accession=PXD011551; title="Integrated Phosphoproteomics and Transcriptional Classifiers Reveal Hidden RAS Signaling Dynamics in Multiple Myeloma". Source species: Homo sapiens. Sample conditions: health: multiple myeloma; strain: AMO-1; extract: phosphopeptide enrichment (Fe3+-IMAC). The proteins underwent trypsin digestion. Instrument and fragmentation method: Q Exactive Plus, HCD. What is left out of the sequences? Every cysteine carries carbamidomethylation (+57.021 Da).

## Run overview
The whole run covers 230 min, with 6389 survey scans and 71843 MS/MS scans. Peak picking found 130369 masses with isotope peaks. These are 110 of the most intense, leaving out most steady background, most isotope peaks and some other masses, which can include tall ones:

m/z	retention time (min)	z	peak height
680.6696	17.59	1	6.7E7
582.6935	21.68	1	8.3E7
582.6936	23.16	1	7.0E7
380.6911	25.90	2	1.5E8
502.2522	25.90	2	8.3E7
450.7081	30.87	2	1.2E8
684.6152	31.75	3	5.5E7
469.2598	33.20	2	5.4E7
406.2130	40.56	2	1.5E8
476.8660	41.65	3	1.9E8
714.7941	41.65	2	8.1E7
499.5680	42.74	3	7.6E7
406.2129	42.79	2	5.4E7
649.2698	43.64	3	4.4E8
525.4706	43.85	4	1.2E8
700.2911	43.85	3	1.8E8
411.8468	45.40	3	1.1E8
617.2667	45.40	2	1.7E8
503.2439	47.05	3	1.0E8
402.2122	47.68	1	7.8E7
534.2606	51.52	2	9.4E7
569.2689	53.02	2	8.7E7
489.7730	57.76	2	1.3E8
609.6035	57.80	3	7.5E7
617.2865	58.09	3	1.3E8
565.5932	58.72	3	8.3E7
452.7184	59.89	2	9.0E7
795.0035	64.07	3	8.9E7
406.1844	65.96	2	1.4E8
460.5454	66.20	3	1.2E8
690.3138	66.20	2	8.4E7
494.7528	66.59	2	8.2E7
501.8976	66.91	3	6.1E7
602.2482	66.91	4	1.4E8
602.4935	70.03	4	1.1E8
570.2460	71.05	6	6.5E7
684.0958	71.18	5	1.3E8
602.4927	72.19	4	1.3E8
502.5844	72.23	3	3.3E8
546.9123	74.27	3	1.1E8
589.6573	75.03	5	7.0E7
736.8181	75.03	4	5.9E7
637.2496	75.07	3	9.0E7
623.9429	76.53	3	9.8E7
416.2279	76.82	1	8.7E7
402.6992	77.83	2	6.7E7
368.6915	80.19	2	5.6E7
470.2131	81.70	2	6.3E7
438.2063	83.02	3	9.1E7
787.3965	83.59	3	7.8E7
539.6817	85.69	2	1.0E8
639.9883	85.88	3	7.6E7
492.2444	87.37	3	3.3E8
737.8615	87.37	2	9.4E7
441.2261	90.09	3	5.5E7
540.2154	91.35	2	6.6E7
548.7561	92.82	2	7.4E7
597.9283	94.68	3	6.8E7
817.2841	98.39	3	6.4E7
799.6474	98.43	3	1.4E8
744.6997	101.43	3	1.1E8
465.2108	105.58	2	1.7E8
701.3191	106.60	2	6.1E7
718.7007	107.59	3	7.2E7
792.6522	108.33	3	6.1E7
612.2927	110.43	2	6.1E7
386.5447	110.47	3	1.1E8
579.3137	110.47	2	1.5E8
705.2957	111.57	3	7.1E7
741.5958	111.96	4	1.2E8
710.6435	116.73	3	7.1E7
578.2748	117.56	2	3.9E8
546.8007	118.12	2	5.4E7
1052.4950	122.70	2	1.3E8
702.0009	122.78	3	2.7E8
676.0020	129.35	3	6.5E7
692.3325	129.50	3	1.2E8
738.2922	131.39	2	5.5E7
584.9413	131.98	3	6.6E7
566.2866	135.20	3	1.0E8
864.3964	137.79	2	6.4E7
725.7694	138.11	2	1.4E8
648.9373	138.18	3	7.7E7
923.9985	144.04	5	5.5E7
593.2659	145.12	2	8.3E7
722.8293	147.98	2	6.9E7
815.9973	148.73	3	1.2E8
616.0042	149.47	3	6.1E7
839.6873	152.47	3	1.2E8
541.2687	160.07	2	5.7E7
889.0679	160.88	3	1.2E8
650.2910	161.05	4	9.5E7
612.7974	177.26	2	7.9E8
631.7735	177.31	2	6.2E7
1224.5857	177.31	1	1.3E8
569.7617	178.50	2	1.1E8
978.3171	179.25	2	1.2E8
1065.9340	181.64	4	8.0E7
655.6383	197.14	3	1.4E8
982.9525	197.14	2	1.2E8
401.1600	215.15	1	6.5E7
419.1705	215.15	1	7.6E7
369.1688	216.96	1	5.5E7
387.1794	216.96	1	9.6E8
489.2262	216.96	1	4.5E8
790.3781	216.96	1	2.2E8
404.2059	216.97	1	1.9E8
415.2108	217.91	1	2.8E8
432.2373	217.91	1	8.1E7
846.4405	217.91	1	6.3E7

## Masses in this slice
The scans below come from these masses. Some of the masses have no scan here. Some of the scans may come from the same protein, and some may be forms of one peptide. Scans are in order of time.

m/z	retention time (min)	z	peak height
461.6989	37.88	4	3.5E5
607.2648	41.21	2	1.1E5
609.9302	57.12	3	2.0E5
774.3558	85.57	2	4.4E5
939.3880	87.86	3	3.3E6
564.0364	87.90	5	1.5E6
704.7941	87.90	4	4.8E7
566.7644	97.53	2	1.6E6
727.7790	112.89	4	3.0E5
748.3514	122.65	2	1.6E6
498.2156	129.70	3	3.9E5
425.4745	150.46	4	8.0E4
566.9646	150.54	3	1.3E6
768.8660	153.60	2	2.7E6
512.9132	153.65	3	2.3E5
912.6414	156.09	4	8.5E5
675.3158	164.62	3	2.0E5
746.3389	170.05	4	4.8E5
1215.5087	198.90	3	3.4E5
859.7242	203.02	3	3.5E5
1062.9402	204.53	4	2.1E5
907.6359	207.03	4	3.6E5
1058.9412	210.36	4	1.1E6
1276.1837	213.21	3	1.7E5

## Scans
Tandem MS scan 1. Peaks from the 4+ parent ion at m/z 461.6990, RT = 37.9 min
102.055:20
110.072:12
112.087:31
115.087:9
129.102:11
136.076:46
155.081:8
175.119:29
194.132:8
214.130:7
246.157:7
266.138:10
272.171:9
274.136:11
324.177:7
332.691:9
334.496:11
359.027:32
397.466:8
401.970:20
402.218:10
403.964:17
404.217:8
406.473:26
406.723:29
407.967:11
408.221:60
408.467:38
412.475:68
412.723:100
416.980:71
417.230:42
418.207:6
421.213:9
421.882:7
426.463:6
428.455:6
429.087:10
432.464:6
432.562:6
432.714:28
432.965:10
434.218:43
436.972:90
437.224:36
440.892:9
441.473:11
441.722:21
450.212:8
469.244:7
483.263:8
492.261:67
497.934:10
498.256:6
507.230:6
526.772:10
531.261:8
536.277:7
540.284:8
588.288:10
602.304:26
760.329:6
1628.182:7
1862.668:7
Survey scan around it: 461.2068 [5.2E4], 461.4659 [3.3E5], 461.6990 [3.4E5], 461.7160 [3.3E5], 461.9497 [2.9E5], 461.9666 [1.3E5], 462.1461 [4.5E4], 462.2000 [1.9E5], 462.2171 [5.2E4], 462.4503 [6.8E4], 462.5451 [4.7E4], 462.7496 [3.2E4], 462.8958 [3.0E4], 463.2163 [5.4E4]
Best candidate: RGSKGHM(ox)NY(ph)EGPGMAR
Estimated confidence: toss-up, 60%
Alternatives: RGS(ph)KGHM(ox)NYEGPGMAR [long shot, 30%]
The doubt is over which residue is modified.
Annotated peaks (first sequence): 102.055 [Imm-E] | 110.072 [Imm-H] | 112.087 [Imm-R-NH3] | 136.076 [Imm-Y] | 175.119 [y1] | 214.130 [b2] | 246.157 [y2] | 266.138 [y5^2] | 434.218 [y4] | 469.244 [b5-NH3] | 531.261 [y5] | 588.288 [y6]

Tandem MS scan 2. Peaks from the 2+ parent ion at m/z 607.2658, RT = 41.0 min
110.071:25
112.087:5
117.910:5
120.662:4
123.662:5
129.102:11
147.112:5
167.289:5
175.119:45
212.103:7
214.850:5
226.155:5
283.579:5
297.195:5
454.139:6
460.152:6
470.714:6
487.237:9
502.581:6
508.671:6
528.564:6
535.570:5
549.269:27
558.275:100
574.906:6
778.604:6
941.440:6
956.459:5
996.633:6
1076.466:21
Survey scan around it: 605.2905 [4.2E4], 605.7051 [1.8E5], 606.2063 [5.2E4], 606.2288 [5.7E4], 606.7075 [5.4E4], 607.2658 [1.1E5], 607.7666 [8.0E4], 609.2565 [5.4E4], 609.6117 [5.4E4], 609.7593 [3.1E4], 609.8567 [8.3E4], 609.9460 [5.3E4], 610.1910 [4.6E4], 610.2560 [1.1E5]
Best candidate: no confident match

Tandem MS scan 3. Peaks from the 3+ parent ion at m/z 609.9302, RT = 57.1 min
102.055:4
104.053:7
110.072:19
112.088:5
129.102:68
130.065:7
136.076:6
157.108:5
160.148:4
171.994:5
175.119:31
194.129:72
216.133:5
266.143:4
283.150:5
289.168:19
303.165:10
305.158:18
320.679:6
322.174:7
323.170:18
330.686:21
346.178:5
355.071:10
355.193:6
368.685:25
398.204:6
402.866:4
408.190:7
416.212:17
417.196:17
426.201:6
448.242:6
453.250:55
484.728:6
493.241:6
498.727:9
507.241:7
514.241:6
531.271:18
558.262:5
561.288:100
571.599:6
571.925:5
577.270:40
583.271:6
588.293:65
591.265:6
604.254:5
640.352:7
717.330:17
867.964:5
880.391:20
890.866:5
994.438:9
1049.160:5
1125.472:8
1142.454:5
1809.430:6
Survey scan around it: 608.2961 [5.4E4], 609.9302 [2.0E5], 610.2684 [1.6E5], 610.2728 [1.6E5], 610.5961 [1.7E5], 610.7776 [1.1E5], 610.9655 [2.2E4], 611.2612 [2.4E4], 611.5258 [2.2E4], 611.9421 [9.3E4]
Best candidate: RGS(ph)KGHMNYEGPGMAR
Estimated confidence: near certain, 99%
Alternatives: nothing close
Annotated peaks: 102.055 [Imm-E] | 104.053 [Imm-M] | 110.072 [Imm-H] | 112.088 [Imm-R-NH3] | 136.076 [Imm-Y] | 157.108 [y1-H2O] | 175.119 [y1] | 266.143 [y5^2] | 283.150 [b3-H3PO4] | 303.165 [b6-H3PO4^2] | 368.685 [b7-H3PO4^2] | 417.196 [y4-NH3] | 507.241 [b9-H3PO4^2] | 514.241 [y5-NH3] | 531.271 [y5] | 577.270 [prec-H3PO4^3] | 588.293 [y6] | 604.254 [prec-NH3^3] | 717.330 [y7] | 880.391 [y8] | 994.438 [y9] | 1125.472 [y10]

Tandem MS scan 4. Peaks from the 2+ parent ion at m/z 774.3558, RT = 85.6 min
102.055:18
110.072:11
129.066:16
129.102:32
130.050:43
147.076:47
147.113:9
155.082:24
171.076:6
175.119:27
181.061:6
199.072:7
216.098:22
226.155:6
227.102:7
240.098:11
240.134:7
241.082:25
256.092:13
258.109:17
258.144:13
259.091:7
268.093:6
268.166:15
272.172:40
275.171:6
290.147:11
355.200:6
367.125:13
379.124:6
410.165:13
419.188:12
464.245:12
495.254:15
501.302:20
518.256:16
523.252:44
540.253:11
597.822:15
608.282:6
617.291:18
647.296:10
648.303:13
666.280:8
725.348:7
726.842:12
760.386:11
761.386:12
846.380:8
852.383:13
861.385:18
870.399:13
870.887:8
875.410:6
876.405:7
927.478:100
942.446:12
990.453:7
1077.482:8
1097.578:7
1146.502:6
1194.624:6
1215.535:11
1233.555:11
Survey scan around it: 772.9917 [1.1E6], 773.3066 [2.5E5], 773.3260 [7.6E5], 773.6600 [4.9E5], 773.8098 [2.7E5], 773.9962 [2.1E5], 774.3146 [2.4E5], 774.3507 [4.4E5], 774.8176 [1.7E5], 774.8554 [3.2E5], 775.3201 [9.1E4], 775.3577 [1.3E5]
Best candidate: AS(ph)DPGLPAEEPKEK
Estimated confidence: very likely, 90%
Alternatives: nothing close
Annotated peaks: 102.055 [Imm-E] | 129.102 [y1-H2O] | 147.113 [y1] | 256.092 [b3-H3PO4] | 258.144 [y2-H2O] | 268.166 [PGL internal] | 355.200 [EPK internal] | 410.165 [b5-H3PO4] | 464.245 [y8^2] | 501.302 [y4] | 523.252 [b6-H3PO4] | 597.822 [y11^2] | 927.478 [y8] | 1097.578 [y10] | 1194.624 [y11]

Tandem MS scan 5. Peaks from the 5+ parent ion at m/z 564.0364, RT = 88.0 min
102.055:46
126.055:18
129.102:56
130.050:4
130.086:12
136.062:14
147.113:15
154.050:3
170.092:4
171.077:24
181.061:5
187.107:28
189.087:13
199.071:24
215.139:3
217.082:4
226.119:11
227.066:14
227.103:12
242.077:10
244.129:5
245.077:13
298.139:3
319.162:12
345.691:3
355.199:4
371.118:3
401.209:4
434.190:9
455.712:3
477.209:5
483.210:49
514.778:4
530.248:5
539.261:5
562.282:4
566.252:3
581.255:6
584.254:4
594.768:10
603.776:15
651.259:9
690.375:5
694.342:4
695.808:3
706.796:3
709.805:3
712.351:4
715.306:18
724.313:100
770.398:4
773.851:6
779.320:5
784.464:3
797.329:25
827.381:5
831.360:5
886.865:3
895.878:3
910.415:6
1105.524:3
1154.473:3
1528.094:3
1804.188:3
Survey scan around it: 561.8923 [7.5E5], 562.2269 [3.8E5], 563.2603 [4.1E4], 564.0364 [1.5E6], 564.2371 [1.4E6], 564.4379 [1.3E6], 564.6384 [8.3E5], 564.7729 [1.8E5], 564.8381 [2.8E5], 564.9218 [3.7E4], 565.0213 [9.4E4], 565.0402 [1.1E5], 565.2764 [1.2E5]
Best candidate: ESEDKPEIEDVGS(ph)DEEEEKKDGDK
Estimated confidence: near certain, 99%
Alternatives: nothing close
Annotated peaks: 102.055 [a1] | 129.102 [y1-H2O] | 130.086 [y1-NH3] | 147.113 [y1] | 189.087 [a2] | 199.071 [b2-H2O] | 217.082 [b2] | 227.066 [ED-H2O internal] | 227.103 [PE internal] | 244.129 [y2-H2O] | 245.077 [ED internal] | 319.162 [y3] | 345.691 [y6^2] | 355.199 [KPE internal] | 401.209 [y7-H2O^2] | 434.190 [y4] | 455.712 [b8-H2O^2] | 530.248 [y9-H2O^2] | 539.261 [y9^2] | 562.282 [y5] | 584.254 [PEIED internal] | 594.768 [y10-H2O^2] | 603.776 [y10^2] | 690.375 [y6] | 695.808 [y12-H3PO4^2] | 724.313 [y13-H3PO4^2] | 773.851 [y14-H3PO4^2] | 797.329 [b7-H2O] | 831.360 [y15-H3PO4^2] | 895.878 [y16-H3PO4^2] | 910.415 [b8-H2O] | 1154.473 [b10-H2O]

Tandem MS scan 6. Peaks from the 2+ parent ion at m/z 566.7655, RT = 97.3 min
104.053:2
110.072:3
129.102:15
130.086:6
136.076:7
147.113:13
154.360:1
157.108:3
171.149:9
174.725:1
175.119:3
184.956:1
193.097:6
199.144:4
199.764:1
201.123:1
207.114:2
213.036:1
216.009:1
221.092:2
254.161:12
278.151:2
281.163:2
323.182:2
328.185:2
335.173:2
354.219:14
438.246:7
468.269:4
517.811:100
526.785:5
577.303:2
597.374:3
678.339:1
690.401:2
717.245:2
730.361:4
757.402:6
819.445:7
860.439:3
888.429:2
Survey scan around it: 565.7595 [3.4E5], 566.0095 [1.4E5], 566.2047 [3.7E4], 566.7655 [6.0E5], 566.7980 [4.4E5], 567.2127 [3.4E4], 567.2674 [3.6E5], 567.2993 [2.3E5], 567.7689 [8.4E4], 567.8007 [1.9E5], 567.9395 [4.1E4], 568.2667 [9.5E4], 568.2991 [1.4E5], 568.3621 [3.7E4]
Best candidate: RPS(ph)YTLGMK
Estimated confidence: likely, 75%
Alternatives: RPSYT(ph)LGMK [long shot, 25%]
The doubt is over which residue is modified.
Annotated peaks (first sequence): 104.053 [Imm-M] | 129.102 [y1-H2O] | 130.086 [y1-NH3] | 136.076 [Imm-Y] | 147.113 [y1] | 254.161 [b2] | 278.151 [y2] | 323.182 [b3-H3PO4] | 335.173 [y3] | 757.402 [b7-H3PO4] | 888.429 [b8-H3PO4]

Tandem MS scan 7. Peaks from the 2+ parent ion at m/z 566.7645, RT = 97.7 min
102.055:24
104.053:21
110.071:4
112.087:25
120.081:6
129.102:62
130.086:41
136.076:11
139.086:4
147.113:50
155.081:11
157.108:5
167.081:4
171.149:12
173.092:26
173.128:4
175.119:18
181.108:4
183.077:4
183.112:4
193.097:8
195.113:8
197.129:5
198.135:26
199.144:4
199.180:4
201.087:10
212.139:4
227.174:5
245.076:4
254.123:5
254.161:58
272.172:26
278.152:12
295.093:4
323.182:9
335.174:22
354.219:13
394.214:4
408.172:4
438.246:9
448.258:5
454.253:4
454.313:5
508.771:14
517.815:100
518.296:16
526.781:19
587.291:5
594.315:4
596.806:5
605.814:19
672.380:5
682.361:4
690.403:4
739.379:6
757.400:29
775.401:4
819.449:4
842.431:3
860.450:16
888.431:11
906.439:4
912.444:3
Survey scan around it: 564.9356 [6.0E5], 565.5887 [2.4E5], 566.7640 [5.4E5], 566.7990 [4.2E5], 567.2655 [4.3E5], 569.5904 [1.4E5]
Best candidate: RPS(ph)YTLGMK
Estimated confidence: likely, 75%
Alternatives: RPSYT(ph)LGMK [long shot, 20%]
The doubt is over which residue is modified.
Annotated peaks (first sequence): 104.053 [Imm-M] | 112.087 [Imm-R-NH3] | 129.102 [y1-H2O] | 130.086 [y1-NH3] | 136.076 [Imm-Y] | 147.113 [y1] | 254.161 [b2] | 278.152 [y2] | 323.182 [b3-H3PO4] | 335.174 [y3] | 448.258 [y4] | 587.291 [b5-H3PO4] | 757.400 [b7-H3PO4] | 888.431 [b8-H3PO4]

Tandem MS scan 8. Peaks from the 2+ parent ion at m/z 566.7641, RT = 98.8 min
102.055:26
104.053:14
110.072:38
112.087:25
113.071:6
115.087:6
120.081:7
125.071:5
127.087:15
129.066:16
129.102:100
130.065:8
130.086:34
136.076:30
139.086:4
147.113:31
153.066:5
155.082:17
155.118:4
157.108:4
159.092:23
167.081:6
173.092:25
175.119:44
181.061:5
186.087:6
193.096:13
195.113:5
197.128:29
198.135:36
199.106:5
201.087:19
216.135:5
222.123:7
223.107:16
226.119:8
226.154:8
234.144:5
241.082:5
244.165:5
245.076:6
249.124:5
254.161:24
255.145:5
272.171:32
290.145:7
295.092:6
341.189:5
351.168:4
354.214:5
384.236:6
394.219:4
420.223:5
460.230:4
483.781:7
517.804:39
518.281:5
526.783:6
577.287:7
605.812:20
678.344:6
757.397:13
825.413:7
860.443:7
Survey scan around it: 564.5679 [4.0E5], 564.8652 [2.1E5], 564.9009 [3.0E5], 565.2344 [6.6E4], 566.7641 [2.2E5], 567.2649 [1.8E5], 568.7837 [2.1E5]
Best candidate: RPSYT(ph)LGMK
Estimated confidence: toss-up, 60%
Alternatives: RPS(ph)YTLGMK [long shot, 30%]
The doubt is over which residue is modified.
Annotated peaks (first sequence): 104.053 [Imm-M] | 112.087 [Imm-R-NH3] | 129.102 [y1-H2O] | 130.086 [y1-NH3] | 136.076 [Imm-Y] | 147.113 [y1] | 254.161 [b2] | 341.189 [b3] | 757.397 [b7-H3PO4]

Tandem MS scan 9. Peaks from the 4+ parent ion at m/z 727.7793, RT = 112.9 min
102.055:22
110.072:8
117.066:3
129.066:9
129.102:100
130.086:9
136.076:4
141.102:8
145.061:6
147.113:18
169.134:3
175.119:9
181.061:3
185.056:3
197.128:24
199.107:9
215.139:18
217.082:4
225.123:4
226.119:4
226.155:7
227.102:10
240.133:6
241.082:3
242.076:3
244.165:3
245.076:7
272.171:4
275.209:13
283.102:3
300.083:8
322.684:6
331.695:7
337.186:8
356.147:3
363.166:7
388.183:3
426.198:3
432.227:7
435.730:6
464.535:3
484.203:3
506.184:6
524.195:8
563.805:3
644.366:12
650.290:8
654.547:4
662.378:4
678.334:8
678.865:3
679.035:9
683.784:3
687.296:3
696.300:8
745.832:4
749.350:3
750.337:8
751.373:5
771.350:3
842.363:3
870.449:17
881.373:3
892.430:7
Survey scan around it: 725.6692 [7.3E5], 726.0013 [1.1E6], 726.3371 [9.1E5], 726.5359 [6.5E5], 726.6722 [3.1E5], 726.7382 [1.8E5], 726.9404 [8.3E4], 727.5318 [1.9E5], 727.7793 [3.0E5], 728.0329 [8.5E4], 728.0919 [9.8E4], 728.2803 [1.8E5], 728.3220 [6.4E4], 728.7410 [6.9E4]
Best candidate: no peptide assigned

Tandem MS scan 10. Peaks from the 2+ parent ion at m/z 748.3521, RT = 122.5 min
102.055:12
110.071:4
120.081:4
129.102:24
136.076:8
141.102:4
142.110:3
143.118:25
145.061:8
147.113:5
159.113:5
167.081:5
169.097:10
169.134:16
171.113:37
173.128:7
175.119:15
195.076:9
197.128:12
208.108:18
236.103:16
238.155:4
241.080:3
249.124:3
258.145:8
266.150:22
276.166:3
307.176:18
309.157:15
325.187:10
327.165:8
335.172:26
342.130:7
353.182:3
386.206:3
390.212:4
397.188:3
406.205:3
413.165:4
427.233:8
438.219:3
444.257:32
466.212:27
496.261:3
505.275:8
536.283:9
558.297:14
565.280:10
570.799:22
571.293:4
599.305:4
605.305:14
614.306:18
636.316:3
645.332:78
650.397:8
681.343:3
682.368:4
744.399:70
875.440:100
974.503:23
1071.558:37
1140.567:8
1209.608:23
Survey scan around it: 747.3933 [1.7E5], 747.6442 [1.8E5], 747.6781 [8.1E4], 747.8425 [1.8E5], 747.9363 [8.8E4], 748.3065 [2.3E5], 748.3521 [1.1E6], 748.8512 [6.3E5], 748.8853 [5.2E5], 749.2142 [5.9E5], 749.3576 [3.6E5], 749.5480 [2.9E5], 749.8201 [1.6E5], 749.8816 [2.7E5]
Best candidate: VASS(ph)PVMVSNPATR
Estimated confidence: near certain, 99%
Alternatives: nothing close
Annotated peaks: 141.102 [PA-CO internal] | 143.118 [a2] | 169.097 [PA internal] | 169.134 [PV-CO internal] | 171.113 [b2] | 175.119 [y1] | 197.128 [PV internal] | 258.145 [b3] | 276.166 [y2] | 327.165 [b4-H3PO4] | 427.233 [y4-NH3] | 438.219 [y8^2] | 444.257 [y4] | 536.283 [y10^2] | 558.297 [y5] | 570.799 [y11-H3PO4^2] | 614.306 [y12-H3PO4^2] | 645.332 [y6] | 744.399 [y7] | 875.440 [y8] | 974.503 [y9] | 1071.558 [y10] | 1140.567 [y11-H3PO4]

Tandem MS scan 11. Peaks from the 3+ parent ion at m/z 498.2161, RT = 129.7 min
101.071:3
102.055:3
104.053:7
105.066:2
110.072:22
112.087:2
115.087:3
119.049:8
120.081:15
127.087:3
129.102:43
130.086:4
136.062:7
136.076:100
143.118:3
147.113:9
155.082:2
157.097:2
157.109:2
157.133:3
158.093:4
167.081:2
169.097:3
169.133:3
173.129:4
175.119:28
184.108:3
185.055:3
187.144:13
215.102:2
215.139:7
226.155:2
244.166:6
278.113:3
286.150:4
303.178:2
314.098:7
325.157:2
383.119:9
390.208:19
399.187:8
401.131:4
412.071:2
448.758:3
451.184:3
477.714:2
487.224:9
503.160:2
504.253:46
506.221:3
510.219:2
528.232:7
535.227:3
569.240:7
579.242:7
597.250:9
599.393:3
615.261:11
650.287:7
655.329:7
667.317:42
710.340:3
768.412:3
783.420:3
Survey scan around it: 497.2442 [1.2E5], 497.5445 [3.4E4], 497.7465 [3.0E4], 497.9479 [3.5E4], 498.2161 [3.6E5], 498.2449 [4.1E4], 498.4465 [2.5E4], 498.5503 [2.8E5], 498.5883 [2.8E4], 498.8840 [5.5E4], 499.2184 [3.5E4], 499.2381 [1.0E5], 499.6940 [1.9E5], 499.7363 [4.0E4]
Best candidate: TLS(ph)DESIYNSQR
Estimated confidence: likely, 70%
Alternatives: TLSDES(ph)IYNSQR [long shot, 25%]
The doubt is over which residue is modified.
Annotated peaks (first sequence): 101.071 [Imm-Q] | 102.055 [Imm-E] | 112.087 [Imm-R-NH3] | 136.076 [Imm-Y] | 157.109 [y1-H2O] | 158.093 [y1-NH3] | 175.119 [y1] | 187.144 [a2] | 215.139 [b2] | 278.113 [YN internal] | 286.150 [y2-NH3] | 303.178 [y2] | 325.157 [y5-H2O^2] | 390.208 [y3] | 399.187 [b4-H3PO4] | 487.224 [y4-NH3] | 504.253 [y4] | 528.232 [b5-H3PO4] | 615.261 [b6-H3PO4] | 650.287 [y5-NH3] | 667.317 [y5]

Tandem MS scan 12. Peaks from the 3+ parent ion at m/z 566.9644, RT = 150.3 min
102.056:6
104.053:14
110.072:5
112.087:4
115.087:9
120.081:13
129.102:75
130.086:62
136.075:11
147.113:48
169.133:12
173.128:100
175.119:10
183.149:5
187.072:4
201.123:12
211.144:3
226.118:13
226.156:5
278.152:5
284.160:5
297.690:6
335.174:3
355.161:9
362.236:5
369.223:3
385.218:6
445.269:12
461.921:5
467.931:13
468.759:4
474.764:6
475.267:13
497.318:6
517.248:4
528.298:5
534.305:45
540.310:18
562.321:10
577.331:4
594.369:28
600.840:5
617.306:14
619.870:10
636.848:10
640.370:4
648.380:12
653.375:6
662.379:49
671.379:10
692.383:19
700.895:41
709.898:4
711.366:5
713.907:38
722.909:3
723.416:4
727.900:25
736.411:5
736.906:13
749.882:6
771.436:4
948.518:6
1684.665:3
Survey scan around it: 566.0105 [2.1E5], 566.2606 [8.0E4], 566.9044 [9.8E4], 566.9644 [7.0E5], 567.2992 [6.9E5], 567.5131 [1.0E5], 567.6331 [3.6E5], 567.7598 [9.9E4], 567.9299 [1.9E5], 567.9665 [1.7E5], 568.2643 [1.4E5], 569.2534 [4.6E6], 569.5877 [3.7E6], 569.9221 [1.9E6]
Best candidate: SLPLRRPS(ph)YTLGMK
Estimated confidence: very likely, 90%
Alternatives: SLPLRRPSYT(ph)LGMK [long shot, 10%]
The doubt is over which residue is modified.
Annotated peaks (first sequence): 104.053 [Imm-M] | 112.087 [Imm-R-NH3] | 129.102 [y1-H2O] | 130.086 [y1-NH3] | 136.075 [Imm-Y] | 147.113 [y1] | 173.128 [a2] | 183.149 [LP-CO internal] | 201.123 [b2] | 211.144 [LP internal] | 278.152 [y2] | 335.174 [y3] | 362.236 [b6^2] | 445.269 [b8-H3PO4^2] | 534.305 [prec-H3PO4^3] | 577.331 [b10-H3PO4^2] | 617.306 [b10-H2O^2] | 662.379 [b12-H3PO4^2] | 700.895 [y12-H3PO4^2] | 711.366 [b12^2] | 727.900 [b13-H3PO4^2] | 749.882 [y12^2]

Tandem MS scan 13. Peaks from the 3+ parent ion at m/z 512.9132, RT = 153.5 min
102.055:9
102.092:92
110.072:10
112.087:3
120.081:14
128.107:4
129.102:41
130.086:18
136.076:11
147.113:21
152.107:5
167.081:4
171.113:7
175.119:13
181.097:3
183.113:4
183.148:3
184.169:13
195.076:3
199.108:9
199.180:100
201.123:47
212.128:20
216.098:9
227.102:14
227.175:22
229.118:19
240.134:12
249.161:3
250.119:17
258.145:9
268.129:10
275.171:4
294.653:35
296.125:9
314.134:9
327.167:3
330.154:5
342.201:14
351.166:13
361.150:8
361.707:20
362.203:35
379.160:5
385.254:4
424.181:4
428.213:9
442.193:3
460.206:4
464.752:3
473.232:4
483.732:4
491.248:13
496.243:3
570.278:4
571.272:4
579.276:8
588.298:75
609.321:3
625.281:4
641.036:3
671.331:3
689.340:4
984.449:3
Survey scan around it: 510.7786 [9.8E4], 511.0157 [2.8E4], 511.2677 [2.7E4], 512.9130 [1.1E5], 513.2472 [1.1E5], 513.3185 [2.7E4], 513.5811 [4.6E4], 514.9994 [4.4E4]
Best candidate: LIDLES(ph)PTPESQK
Estimated confidence: near certain, 99%
Alternatives: nothing close
Annotated peaks: 102.055 [Imm-E] | 129.102 [y1-H2O] | 130.086 [y1-NH3] | 147.113 [y1] | 171.113 [PT-CO internal] | 181.097 [PT-H2O internal] | 199.108 [PT internal] | 199.180 [a2] | 201.123 [ID-CO internal] | 216.098 [SQ internal] | 227.102 [PE internal] | 227.175 [b2] | 229.118 [ID internal] | 258.145 [y2-NH3] | 275.171 [y2] | 294.653 [y5^2] | 296.125 [PES-H2O internal] | 314.134 [PES internal] | 342.201 [b3] | 362.203 [y3] | 428.213 [y8-H3PO4^2] | 442.193 [PESQ internal] | 473.232 [y4-H2O] | 491.248 [y4] | 571.272 [y5-NH3] | 588.298 [y5] | 671.331 [y6-H2O] | 689.340 [y6]

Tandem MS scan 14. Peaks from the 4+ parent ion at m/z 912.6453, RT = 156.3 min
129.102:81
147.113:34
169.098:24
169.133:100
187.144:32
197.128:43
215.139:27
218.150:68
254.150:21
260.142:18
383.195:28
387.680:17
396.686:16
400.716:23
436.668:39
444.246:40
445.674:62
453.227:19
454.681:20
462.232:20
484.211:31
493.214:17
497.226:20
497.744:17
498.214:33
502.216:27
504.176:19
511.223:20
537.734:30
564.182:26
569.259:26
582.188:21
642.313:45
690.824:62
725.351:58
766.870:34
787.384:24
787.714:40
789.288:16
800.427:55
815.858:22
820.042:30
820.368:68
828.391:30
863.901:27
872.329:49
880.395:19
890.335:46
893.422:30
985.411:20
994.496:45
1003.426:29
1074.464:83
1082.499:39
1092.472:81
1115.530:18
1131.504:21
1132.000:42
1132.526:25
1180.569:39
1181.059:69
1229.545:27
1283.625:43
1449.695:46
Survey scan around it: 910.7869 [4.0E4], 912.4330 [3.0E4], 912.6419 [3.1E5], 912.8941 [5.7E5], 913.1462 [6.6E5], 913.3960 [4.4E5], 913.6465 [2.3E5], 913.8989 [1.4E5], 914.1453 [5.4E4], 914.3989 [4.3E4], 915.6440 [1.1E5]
Best candidate: none found

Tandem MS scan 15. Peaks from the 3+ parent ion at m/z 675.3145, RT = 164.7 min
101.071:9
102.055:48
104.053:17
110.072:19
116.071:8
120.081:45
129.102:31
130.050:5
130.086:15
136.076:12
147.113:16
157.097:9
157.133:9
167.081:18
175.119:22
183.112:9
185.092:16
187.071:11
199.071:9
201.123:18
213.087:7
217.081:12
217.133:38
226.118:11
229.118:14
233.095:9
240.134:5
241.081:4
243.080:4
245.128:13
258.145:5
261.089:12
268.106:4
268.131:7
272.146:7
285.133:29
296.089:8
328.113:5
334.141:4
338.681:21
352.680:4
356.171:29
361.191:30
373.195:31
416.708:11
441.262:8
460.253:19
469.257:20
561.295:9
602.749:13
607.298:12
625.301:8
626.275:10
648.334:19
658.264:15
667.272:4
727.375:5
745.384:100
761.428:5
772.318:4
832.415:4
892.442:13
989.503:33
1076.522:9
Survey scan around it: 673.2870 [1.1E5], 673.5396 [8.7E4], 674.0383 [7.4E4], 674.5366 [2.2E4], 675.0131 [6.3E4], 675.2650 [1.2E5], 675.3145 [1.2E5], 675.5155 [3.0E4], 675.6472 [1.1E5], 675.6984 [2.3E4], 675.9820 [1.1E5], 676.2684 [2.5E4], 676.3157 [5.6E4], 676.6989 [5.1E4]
Best candidate: FHALSS(ph)PQSPFPSTPTSR
Estimated confidence: toss-up, 60%
Alternatives: FHALSSPQS(ph)PFPSTPTSR [long shot, 25%]; FHALS(ph)SPQSPFPSTPTSR [long shot, 15%]
The doubt is over which residue is modified.
Annotated peaks (first sequence): 101.071 [Imm-Q] | 110.072 [Imm-H] | 120.081 [Imm-F] | 157.097 [SP-CO internal] | 167.081 [SP-H2O internal] | 175.119 [y1] | 183.112 [LS-H2O internal] | 185.092 [SP internal] | 201.123 [LS internal] | 226.118 [PQ internal] | 245.128 [y2-NH3] | 272.146 [y5-H2O^2] | 285.133 [b2] | 356.171 [b3] | 373.195 [y7^2] | 441.262 [a4] | 460.253 [y4] | 469.257 [b4] | 561.295 [y5] | 625.301 [b6-H3PO4] | 648.334 [y6] | 727.375 [y7-H2O] | 745.384 [y7] | 892.442 [y8] | 989.503 [y9] | 1076.522 [y10]

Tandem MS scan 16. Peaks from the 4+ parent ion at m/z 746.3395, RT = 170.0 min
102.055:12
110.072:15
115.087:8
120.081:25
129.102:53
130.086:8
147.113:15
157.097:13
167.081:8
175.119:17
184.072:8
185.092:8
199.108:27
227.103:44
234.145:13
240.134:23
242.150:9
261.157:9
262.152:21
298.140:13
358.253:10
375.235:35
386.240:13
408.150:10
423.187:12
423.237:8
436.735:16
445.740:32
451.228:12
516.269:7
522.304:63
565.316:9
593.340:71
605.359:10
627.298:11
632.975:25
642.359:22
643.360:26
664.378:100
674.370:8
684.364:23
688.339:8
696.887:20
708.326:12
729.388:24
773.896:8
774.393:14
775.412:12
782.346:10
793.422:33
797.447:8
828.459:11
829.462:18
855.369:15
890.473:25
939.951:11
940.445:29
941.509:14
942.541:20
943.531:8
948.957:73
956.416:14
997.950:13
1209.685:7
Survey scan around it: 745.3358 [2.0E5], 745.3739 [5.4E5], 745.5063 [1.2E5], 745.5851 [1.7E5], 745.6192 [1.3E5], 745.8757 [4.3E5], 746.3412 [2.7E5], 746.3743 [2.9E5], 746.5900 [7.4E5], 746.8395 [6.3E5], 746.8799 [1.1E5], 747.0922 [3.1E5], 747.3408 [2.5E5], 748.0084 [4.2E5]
Best candidate: KEKPELSEPSHLNGPS(ph)S(ph)DPEAAFLSR
Estimated confidence: likely, 80%
Alternatives: KEKPELSEPS(ph)HLNGPS(ph)SDPEAAFLSR [long shot, 5%]
The doubt is over which residue is modified.
Annotated peaks (first sequence): 102.055 [Imm-E] | 110.072 [Imm-H] | 120.081 [Imm-F] | 157.097 [PS-CO internal] | 167.081 [PS-H2O internal] | 175.119 [y1] | 185.092 [PS internal] | 199.108 [PE-CO internal] | 227.103 [PE internal] | 240.134 [b2-H2O] | 242.150 [b4^2] | 262.152 [y2] | 298.140 [PEA internal] | 375.235 [y3] | 386.240 [b3] | 436.735 [y8-H2O^2] | 445.740 [y8^2] | 516.269 [b14^3] | 522.304 [y4] | 593.340 [y5] | 664.378 [y6] | 773.896 [b14^2] | 774.393 [b14^2+i] | 775.412 [y7-H2O] | 793.422 [y7] | 890.473 [y8] | 997.950 [b18-H3PO4^2]

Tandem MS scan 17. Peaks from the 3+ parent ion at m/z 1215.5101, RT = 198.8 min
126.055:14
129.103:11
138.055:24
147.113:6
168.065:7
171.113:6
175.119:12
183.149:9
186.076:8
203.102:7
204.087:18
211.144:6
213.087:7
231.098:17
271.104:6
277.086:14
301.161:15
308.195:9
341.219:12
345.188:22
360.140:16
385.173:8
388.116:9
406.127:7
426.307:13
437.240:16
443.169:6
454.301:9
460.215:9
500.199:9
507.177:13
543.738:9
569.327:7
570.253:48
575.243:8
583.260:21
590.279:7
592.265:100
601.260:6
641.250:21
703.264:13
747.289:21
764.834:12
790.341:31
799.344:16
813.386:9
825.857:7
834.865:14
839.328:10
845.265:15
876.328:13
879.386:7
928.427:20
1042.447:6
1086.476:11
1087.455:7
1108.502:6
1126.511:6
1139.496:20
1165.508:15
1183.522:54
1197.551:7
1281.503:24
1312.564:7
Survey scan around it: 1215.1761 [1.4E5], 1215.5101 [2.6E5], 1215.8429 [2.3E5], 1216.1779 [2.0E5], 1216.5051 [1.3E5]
Best candidate: LGLGIDEDDPTADDTSAAVTEEM(ox)PPLEGDDDTS(ph)R isolated at M+1
Estimated confidence: toss-up, 55%
Alternatives: LGLGIDEDDPTADDTSAAVTEEM(ox)PPLEGDDDT(ph)SR isolated at M+1 [toss-up, 40%]
The doubt is over which residue is modified.
Annotated peaks (first sequence): 171.113 [b2] | 175.119 [y1] | 183.149 [PL-CO internal] | 203.102 [TE-CO internal] | 211.144 [PL internal] | 213.087 [DP internal] | 231.098 [TE internal] | 277.086 [EM(ox) internal] | 308.195 [PPL internal] | 341.219 [b4] | 345.188 [y3-H3PO4] | 360.140 [TEE internal] | 385.173 [DPTA internal] | 388.116 [EEM(ox)-H2O internal] | 406.127 [EEM(ox) internal] | 426.307 [a5] | 437.240 [PPLE internal] | 443.169 [y3] | 454.301 [b5] | 460.215 [y4-H3PO4] | 500.199 [PTADD internal] | 507.177 [TEEM(ox) internal] | 543.738 [y10-H3PO4^2] | 569.327 [b6] | 575.243 [y5-H3PO4] | 592.265 [y11-H3PO4^2] | 641.250 [y11^2] | 747.289 [y7-H3PO4] | 813.386 [b8] | 845.265 [y7] | 876.328 [y8-H3PO4] | 928.427 [b9] | 1086.476 [y10-H3PO4] | 1108.502 [b11-H2O] | 1126.511 [b11] | 1183.522 [y11-H3PO4] | 1197.551 [b12] | 1281.503 [y11] | 1312.564 [b13]

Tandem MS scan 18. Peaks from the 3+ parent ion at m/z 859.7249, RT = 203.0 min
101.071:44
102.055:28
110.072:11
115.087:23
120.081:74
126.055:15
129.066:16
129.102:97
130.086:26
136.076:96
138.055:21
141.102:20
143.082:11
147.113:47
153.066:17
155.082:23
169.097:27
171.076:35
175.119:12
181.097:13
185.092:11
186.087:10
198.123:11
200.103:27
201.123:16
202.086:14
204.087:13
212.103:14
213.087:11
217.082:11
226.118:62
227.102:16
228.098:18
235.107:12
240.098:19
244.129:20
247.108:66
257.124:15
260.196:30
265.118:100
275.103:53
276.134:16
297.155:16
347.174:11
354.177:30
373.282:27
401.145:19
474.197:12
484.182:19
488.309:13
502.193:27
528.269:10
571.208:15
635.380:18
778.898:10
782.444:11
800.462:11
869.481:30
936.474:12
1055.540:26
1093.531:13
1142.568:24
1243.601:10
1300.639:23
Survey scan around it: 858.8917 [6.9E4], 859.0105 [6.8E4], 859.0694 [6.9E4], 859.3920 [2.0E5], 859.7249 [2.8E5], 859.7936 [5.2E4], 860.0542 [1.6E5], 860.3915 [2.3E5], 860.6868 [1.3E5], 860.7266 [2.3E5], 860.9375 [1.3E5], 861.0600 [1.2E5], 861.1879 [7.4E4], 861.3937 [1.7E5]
Best candidate: EYGS(ph)TSSIDKQGTSGESFFDLLK isolated at M+1
Estimated confidence: long shot, 35%
Alternatives: EYGSTS(ph)SIDKQGTSGESFFDLLK isolated at M+1 [long shot, 30%]; EYGST(ph)SSIDKQGTSGESFFDLLK isolated at M+1 [long shot, 30%]
The doubt is over which residue is modified.
Annotated peaks (first sequence): 101.071 [Imm-Q] | 102.055 [a1] | 120.081 [Imm-F] | 129.102 [y1-H2O] | 130.086 [y1-NH3] | 136.076 [Imm-Y] | 147.113 [y1] | 186.087 [QG internal] | 201.123 [SI internal] | 217.082 [ES internal] | 235.107 [SF internal] | 244.129 [DK internal] | 260.196 [y2] | 265.118 [a2] | 275.103 [b2-H2O] | 373.282 [y3] | 488.309 [y4] | 528.269 [y9^2] | 635.380 [y5] | 778.898 [y14^2] | 782.444 [y6] | 869.481 [y7] | 936.474 [y17^2] | 1055.540 [y9] | 1093.531 [y21-H3PO4^2] | 1142.568 [y10] | 1243.601 [y11] | 1300.639 [y12]

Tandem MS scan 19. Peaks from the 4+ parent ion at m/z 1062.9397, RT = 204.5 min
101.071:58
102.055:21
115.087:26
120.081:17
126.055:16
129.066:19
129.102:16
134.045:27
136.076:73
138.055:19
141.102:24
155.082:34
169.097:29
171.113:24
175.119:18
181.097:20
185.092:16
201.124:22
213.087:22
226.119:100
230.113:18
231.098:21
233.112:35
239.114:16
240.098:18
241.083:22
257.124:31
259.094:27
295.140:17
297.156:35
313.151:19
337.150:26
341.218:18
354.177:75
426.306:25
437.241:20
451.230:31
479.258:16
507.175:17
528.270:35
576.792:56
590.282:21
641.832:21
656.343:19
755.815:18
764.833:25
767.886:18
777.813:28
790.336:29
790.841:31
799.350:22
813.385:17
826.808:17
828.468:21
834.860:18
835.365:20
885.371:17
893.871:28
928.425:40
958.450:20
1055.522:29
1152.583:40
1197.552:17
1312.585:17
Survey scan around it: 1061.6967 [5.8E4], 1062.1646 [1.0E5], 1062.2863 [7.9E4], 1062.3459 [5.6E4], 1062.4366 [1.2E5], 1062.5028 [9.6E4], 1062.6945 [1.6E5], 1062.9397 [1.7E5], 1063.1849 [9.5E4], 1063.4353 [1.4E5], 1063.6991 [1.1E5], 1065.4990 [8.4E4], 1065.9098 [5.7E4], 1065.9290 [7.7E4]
Best candidate: LGLGIDEDDPTADDTSAAVTEEM(ox)PPLEGDDDTS(ph)RMEEVD isolated at M+2
Estimated confidence: toss-up, 40%
Alternatives: LGLGIDEDDPTADDTSAAVTEEM(ox)PPLEGDDDT(ph)SRMEEVD isolated at M+2 [long shot, 15%]
The doubt is over which residue is modified.
Annotated peaks (first sequence): 102.055 [Imm-E] | 134.045 [y1] | 171.113 [b2] | 233.112 [y2] | 341.218 [b4] | 813.385 [b8] | 893.871 [y16-H3PO4^2] | 928.425 [b9] | 1197.552 [b12] | 1312.585 [b13]

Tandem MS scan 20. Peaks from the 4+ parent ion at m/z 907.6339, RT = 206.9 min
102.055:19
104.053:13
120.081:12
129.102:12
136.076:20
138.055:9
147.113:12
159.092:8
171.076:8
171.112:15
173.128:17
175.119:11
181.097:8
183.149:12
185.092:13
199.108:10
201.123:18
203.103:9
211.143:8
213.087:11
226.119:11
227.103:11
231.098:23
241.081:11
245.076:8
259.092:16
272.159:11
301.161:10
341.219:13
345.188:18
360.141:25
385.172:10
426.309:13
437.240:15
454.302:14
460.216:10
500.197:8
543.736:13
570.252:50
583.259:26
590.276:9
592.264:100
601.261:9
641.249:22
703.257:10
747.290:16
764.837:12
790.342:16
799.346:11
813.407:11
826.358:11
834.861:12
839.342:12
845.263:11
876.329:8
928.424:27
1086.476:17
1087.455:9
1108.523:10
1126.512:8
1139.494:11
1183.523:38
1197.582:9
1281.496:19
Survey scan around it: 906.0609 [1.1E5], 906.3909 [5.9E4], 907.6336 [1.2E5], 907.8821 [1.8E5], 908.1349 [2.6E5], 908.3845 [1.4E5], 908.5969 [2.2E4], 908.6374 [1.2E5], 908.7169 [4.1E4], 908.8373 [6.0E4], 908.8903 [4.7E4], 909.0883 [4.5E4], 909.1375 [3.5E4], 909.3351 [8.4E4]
Best candidate: LGLGIDEDDPTADDTSAAVTEEMPPLEGDDDTS(ph)R
Estimated confidence: toss-up, 60%
Alternatives: LGLGIDEDDPTADDTSAAVTEEMPPLEGDDDT(ph)SR [long shot, 30%]
The doubt is over which residue is modified.
Annotated peaks (first sequence): 102.055 [Imm-E] | 104.053 [Imm-M] | 171.112 [b2] | 173.128 [VT-CO internal] | 175.119 [y1] | 181.097 [PT-H2O internal] | 183.149 [PL-CO internal] | 185.092 [DP-CO internal] | 199.108 [PT internal] | 201.123 [VT internal] | 203.103 [TE-CO internal] | 211.143 [PL internal] | 213.087 [DP internal] | 231.098 [TE internal] | 241.081 [EE-H2O internal] | 245.076 [DE internal] | 259.092 [EE internal] | 272.159 [AVT internal] | 341.219 [b4] | 345.188 [y3-H3PO4] | 360.141 [TEE internal] | 385.172 [DPTA internal] | 426.309 [a5] | 437.240 [PPLE internal] | 454.302 [b5] | 460.216 [y4-H3PO4] | 500.197 [PTADD internal] | 543.736 [y10-H3PO4^2] | 592.264 [y11-H3PO4^2] | 641.249 [y11^2] | 747.290 [y7-H3PO4] | 813.407 [b8] | 845.263 [y7] | 876.329 [y8-H3PO4] | 928.424 [b9] | 1086.476 [y10-H3PO4] | 1108.523 [b11-H2O] | 1126.512 [b11] | 1183.523 [y11-H3PO4] | 1197.582 [b12] | 1281.496 [y11]

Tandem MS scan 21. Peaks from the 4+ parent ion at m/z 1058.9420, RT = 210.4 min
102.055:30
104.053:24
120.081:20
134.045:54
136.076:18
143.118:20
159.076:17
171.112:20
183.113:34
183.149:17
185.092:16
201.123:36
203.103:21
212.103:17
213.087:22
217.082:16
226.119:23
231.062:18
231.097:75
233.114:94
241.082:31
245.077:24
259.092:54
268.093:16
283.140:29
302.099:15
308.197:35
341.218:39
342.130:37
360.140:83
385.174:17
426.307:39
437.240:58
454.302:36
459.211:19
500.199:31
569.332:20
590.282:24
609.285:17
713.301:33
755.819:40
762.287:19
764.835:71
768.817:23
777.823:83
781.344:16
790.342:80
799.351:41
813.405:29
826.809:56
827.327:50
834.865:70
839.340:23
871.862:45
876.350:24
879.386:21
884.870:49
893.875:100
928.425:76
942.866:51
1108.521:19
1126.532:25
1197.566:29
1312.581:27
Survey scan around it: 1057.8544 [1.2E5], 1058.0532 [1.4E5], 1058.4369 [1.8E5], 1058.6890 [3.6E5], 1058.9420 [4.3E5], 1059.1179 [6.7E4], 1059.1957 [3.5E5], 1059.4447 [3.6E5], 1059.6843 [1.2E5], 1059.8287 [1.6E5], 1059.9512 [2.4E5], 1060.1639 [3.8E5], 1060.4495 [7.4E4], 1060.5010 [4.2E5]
Best candidate: LGLGIDEDDPTADDTSAAVTEEMPPLEGDDDTS(ph)RMEEVD isolated at M+2
Estimated confidence: likely, 65%
Alternatives: LGLGIDEDDPTADDTSAAVTEEMPPLEGDDDT(ph)SRMEEVD isolated at M+2 [long shot, 25%]
The doubt is over which residue is modified.
Annotated peaks (first sequence): 102.055 [Imm-E] | 104.053 [Imm-M] | 134.045 [y1] | 143.118 [a2] | 171.112 [b2] | 233.114 [y2] | 302.099 [ADD internal] | 308.197 [PPL internal] | 341.218 [b4] | 342.130 [TEE-H2O internal] | 360.140 [TEE internal] | 385.174 [DPTA internal] | 426.307 [a5] | 437.240 [PPLE internal] | 454.302 [b5] | 459.211 [VTEE internal] | 500.199 [PTADD internal] | 569.332 [b6] | 609.285 [PPLEGD internal] | 813.405 [b8] | 893.875 [y16-H3PO4^2] | 928.425 [b9] | 942.866 [y16^2] | 1108.521 [b11-H2O] | 1126.532 [b11] | 1197.566 [b12] | 1312.581 [b13]

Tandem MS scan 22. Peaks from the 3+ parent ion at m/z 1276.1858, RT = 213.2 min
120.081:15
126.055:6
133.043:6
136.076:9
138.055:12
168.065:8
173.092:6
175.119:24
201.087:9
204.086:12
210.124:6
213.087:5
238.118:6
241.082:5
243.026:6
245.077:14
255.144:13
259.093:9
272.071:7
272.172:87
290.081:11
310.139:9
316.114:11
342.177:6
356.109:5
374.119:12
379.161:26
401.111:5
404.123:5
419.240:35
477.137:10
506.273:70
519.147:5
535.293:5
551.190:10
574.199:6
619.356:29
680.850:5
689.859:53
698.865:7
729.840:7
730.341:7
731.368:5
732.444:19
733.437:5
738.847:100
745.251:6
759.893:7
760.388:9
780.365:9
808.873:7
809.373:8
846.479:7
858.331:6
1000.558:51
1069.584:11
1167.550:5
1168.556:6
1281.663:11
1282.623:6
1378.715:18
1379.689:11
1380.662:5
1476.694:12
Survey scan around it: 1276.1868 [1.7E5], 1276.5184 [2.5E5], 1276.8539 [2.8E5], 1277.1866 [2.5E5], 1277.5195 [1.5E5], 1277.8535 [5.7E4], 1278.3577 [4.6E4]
Best candidate: AEDEECENDGVGGNLLCSYGT(ph)PPDS(ph)PGNLLSFPR
Estimated confidence: toss-up, 55%
Alternatives: AEDEECENDGVGGNLLCS(ph)YGTPPDS(ph)PGNLLSFPR [long shot, 25%]; AEDEECENDGVGGNLLCSY(ph)GTPPDS(ph)PGNLLSFPR [long shot, 10%]
The doubt is over which residue is modified.
Annotated peaks (first sequence): 120.081 [Imm-F] | 133.043 [Imm-C(cam)] | 136.076 [Imm-Y] | 173.092 [a2] | 175.119 [y1] | 201.087 [b2] | 210.124 [y3^2] | 213.087 [PD internal] | 241.082 [EE-H2O internal] | 245.077 [ED internal] | 255.144 [y2-NH3] | 259.093 [EE internal] | 272.071 [EC-H2O internal] | 272.172 [y2] | 290.081 [EC internal] | 310.139 [PPD internal] | 316.114 [b3] | 342.177 [GGNL internal] | 356.109 [EDE-H2O internal] | 374.119 [EDE internal] | 404.123 [CEN internal] | 419.240 [y3] | 477.137 [PPDS(ph) internal] | 506.273 [y4] | 519.147 [CEND internal] | 535.293 [y10-H3PO4^2] | 574.199 [b5] | 619.356 [y5] | 689.859 [y13-H3PO4^2] | 729.840 [y13-H2O^2] | 730.341 [y13-NH3^2] | 732.444 [y6] | 738.847 [y13^2] | 780.365 [y14-H3PO4^2] | 808.873 [y15-H3PO4^2] | 809.373 [y15-H3PO4^2+i] | 846.479 [y7] | 1000.558 [y9] | 1069.584 [y10-H3PO4] | 1167.550 [y10] | 1168.556 [y10+i] | 1281.663 [y12-H3PO4] | 1378.715 [y13-H3PO4] | 1476.694 [y13]

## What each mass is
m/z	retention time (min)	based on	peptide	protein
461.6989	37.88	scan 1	RGSKGHM(ox)NY(ph)EGPGMAR (site uncertain)	WNK1
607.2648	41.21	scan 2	unlabelled	-
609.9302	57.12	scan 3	RGS(ph)KGHMNYEGPGMAR	WNK1
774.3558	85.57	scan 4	AS(ph)DPGLPAEEPKEK	CAD
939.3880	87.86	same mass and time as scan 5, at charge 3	ESEDKPEIEDVGS(ph)DEEEEKKDGDK	HSP90AA1
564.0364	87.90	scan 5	ESEDKPEIEDVGS(ph)DEEEEKKDGDK	HSP90AA1
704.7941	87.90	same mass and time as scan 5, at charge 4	ESEDKPEIEDVGS(ph)DEEEEKKDGDK	HSP90AA1
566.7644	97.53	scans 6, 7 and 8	RPS(ph)YTLGMK (site uncertain)	SIPA1L1
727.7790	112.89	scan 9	unlabelled	-
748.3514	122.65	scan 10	VASS(ph)PVMVSNPATR	HCFC1
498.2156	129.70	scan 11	TLS(ph)DESIYNSQR (site uncertain)	SIPA1L1
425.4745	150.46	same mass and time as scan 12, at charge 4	SLPLRRPS(ph)YTLGMK (site uncertain)	SIPA1L1
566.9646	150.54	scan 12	SLPLRRPS(ph)YTLGMK (site uncertain)	SIPA1L1
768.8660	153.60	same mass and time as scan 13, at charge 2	LIDLES(ph)PTPESQK	SIPA1L1
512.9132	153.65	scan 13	LIDLES(ph)PTPESQK	SIPA1L1
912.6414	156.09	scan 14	unlabelled	-
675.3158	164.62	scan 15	FHALSS(ph)PQSPFPSTPTSR (site uncertain)	SIPA1L1
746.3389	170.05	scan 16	KEKPELSEPSHLNGPS(ph)S(ph)DPEAAFLSR (site uncertain)	WNK1
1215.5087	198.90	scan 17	LGLGIDEDDPTADDTSAAVTEEM(ox)PPLEGDDDTS(ph)R isolated at M+1 (site uncertain)	HSP90AA1
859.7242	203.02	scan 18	EYGS(ph)TSSIDKQGTSGESFFDLLK isolated at M+1 (site uncertain)	SIPA1L1
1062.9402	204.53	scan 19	LGLGIDEDDPTADDTSAAVTEEM(ox)PPLEGDDDTS(ph)RMEEVD isolated at M+2 (only a guess)	HSP90AA1, if the peptide is right
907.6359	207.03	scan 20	LGLGIDEDDPTADDTSAAVTEEMPPLEGDDDTS(ph)R (site uncertain)	HSP90AA1
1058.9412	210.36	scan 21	LGLGIDEDDPTADDTSAAVTEEMPPLEGDDDTS(ph)RMEEVD isolated at M+2 (site uncertain)	HSP90AA1
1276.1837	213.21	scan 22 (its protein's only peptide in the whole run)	AEDEECENDGVGGNLLCSYGT(ph)PPDS(ph)PGNLLSFPR (site uncertain)	PIP4K2B (rests on one peptide)

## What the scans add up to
- Scans 1, 3 and 16: 2 peptides of Serine/threonine-protein kinase WNK1 (WNK1, Q9H4A3). These scans cover residues 1996-2021 and 2268-2283 of its 2382 residues.
- Scans 5, 17, 20 and 21: 3 peptides of Heat shock protein HSP 90-alpha (HSP90AA1, P07900). These scans cover residues 251-274 and 694-732 of its 732 residues. Scan 19 may belong here too.
- Scans 6, 7, 8, 11, 12, 13, 15 and 18: 6 peptides of Signal-induced proliferation-associated 1-like protein 1 (SIPA1L1, O43166). These scans cover residues 205-227, 1544-1556, 1560-1577, 1583-1594 and 1625-1638 of its 1804 residues.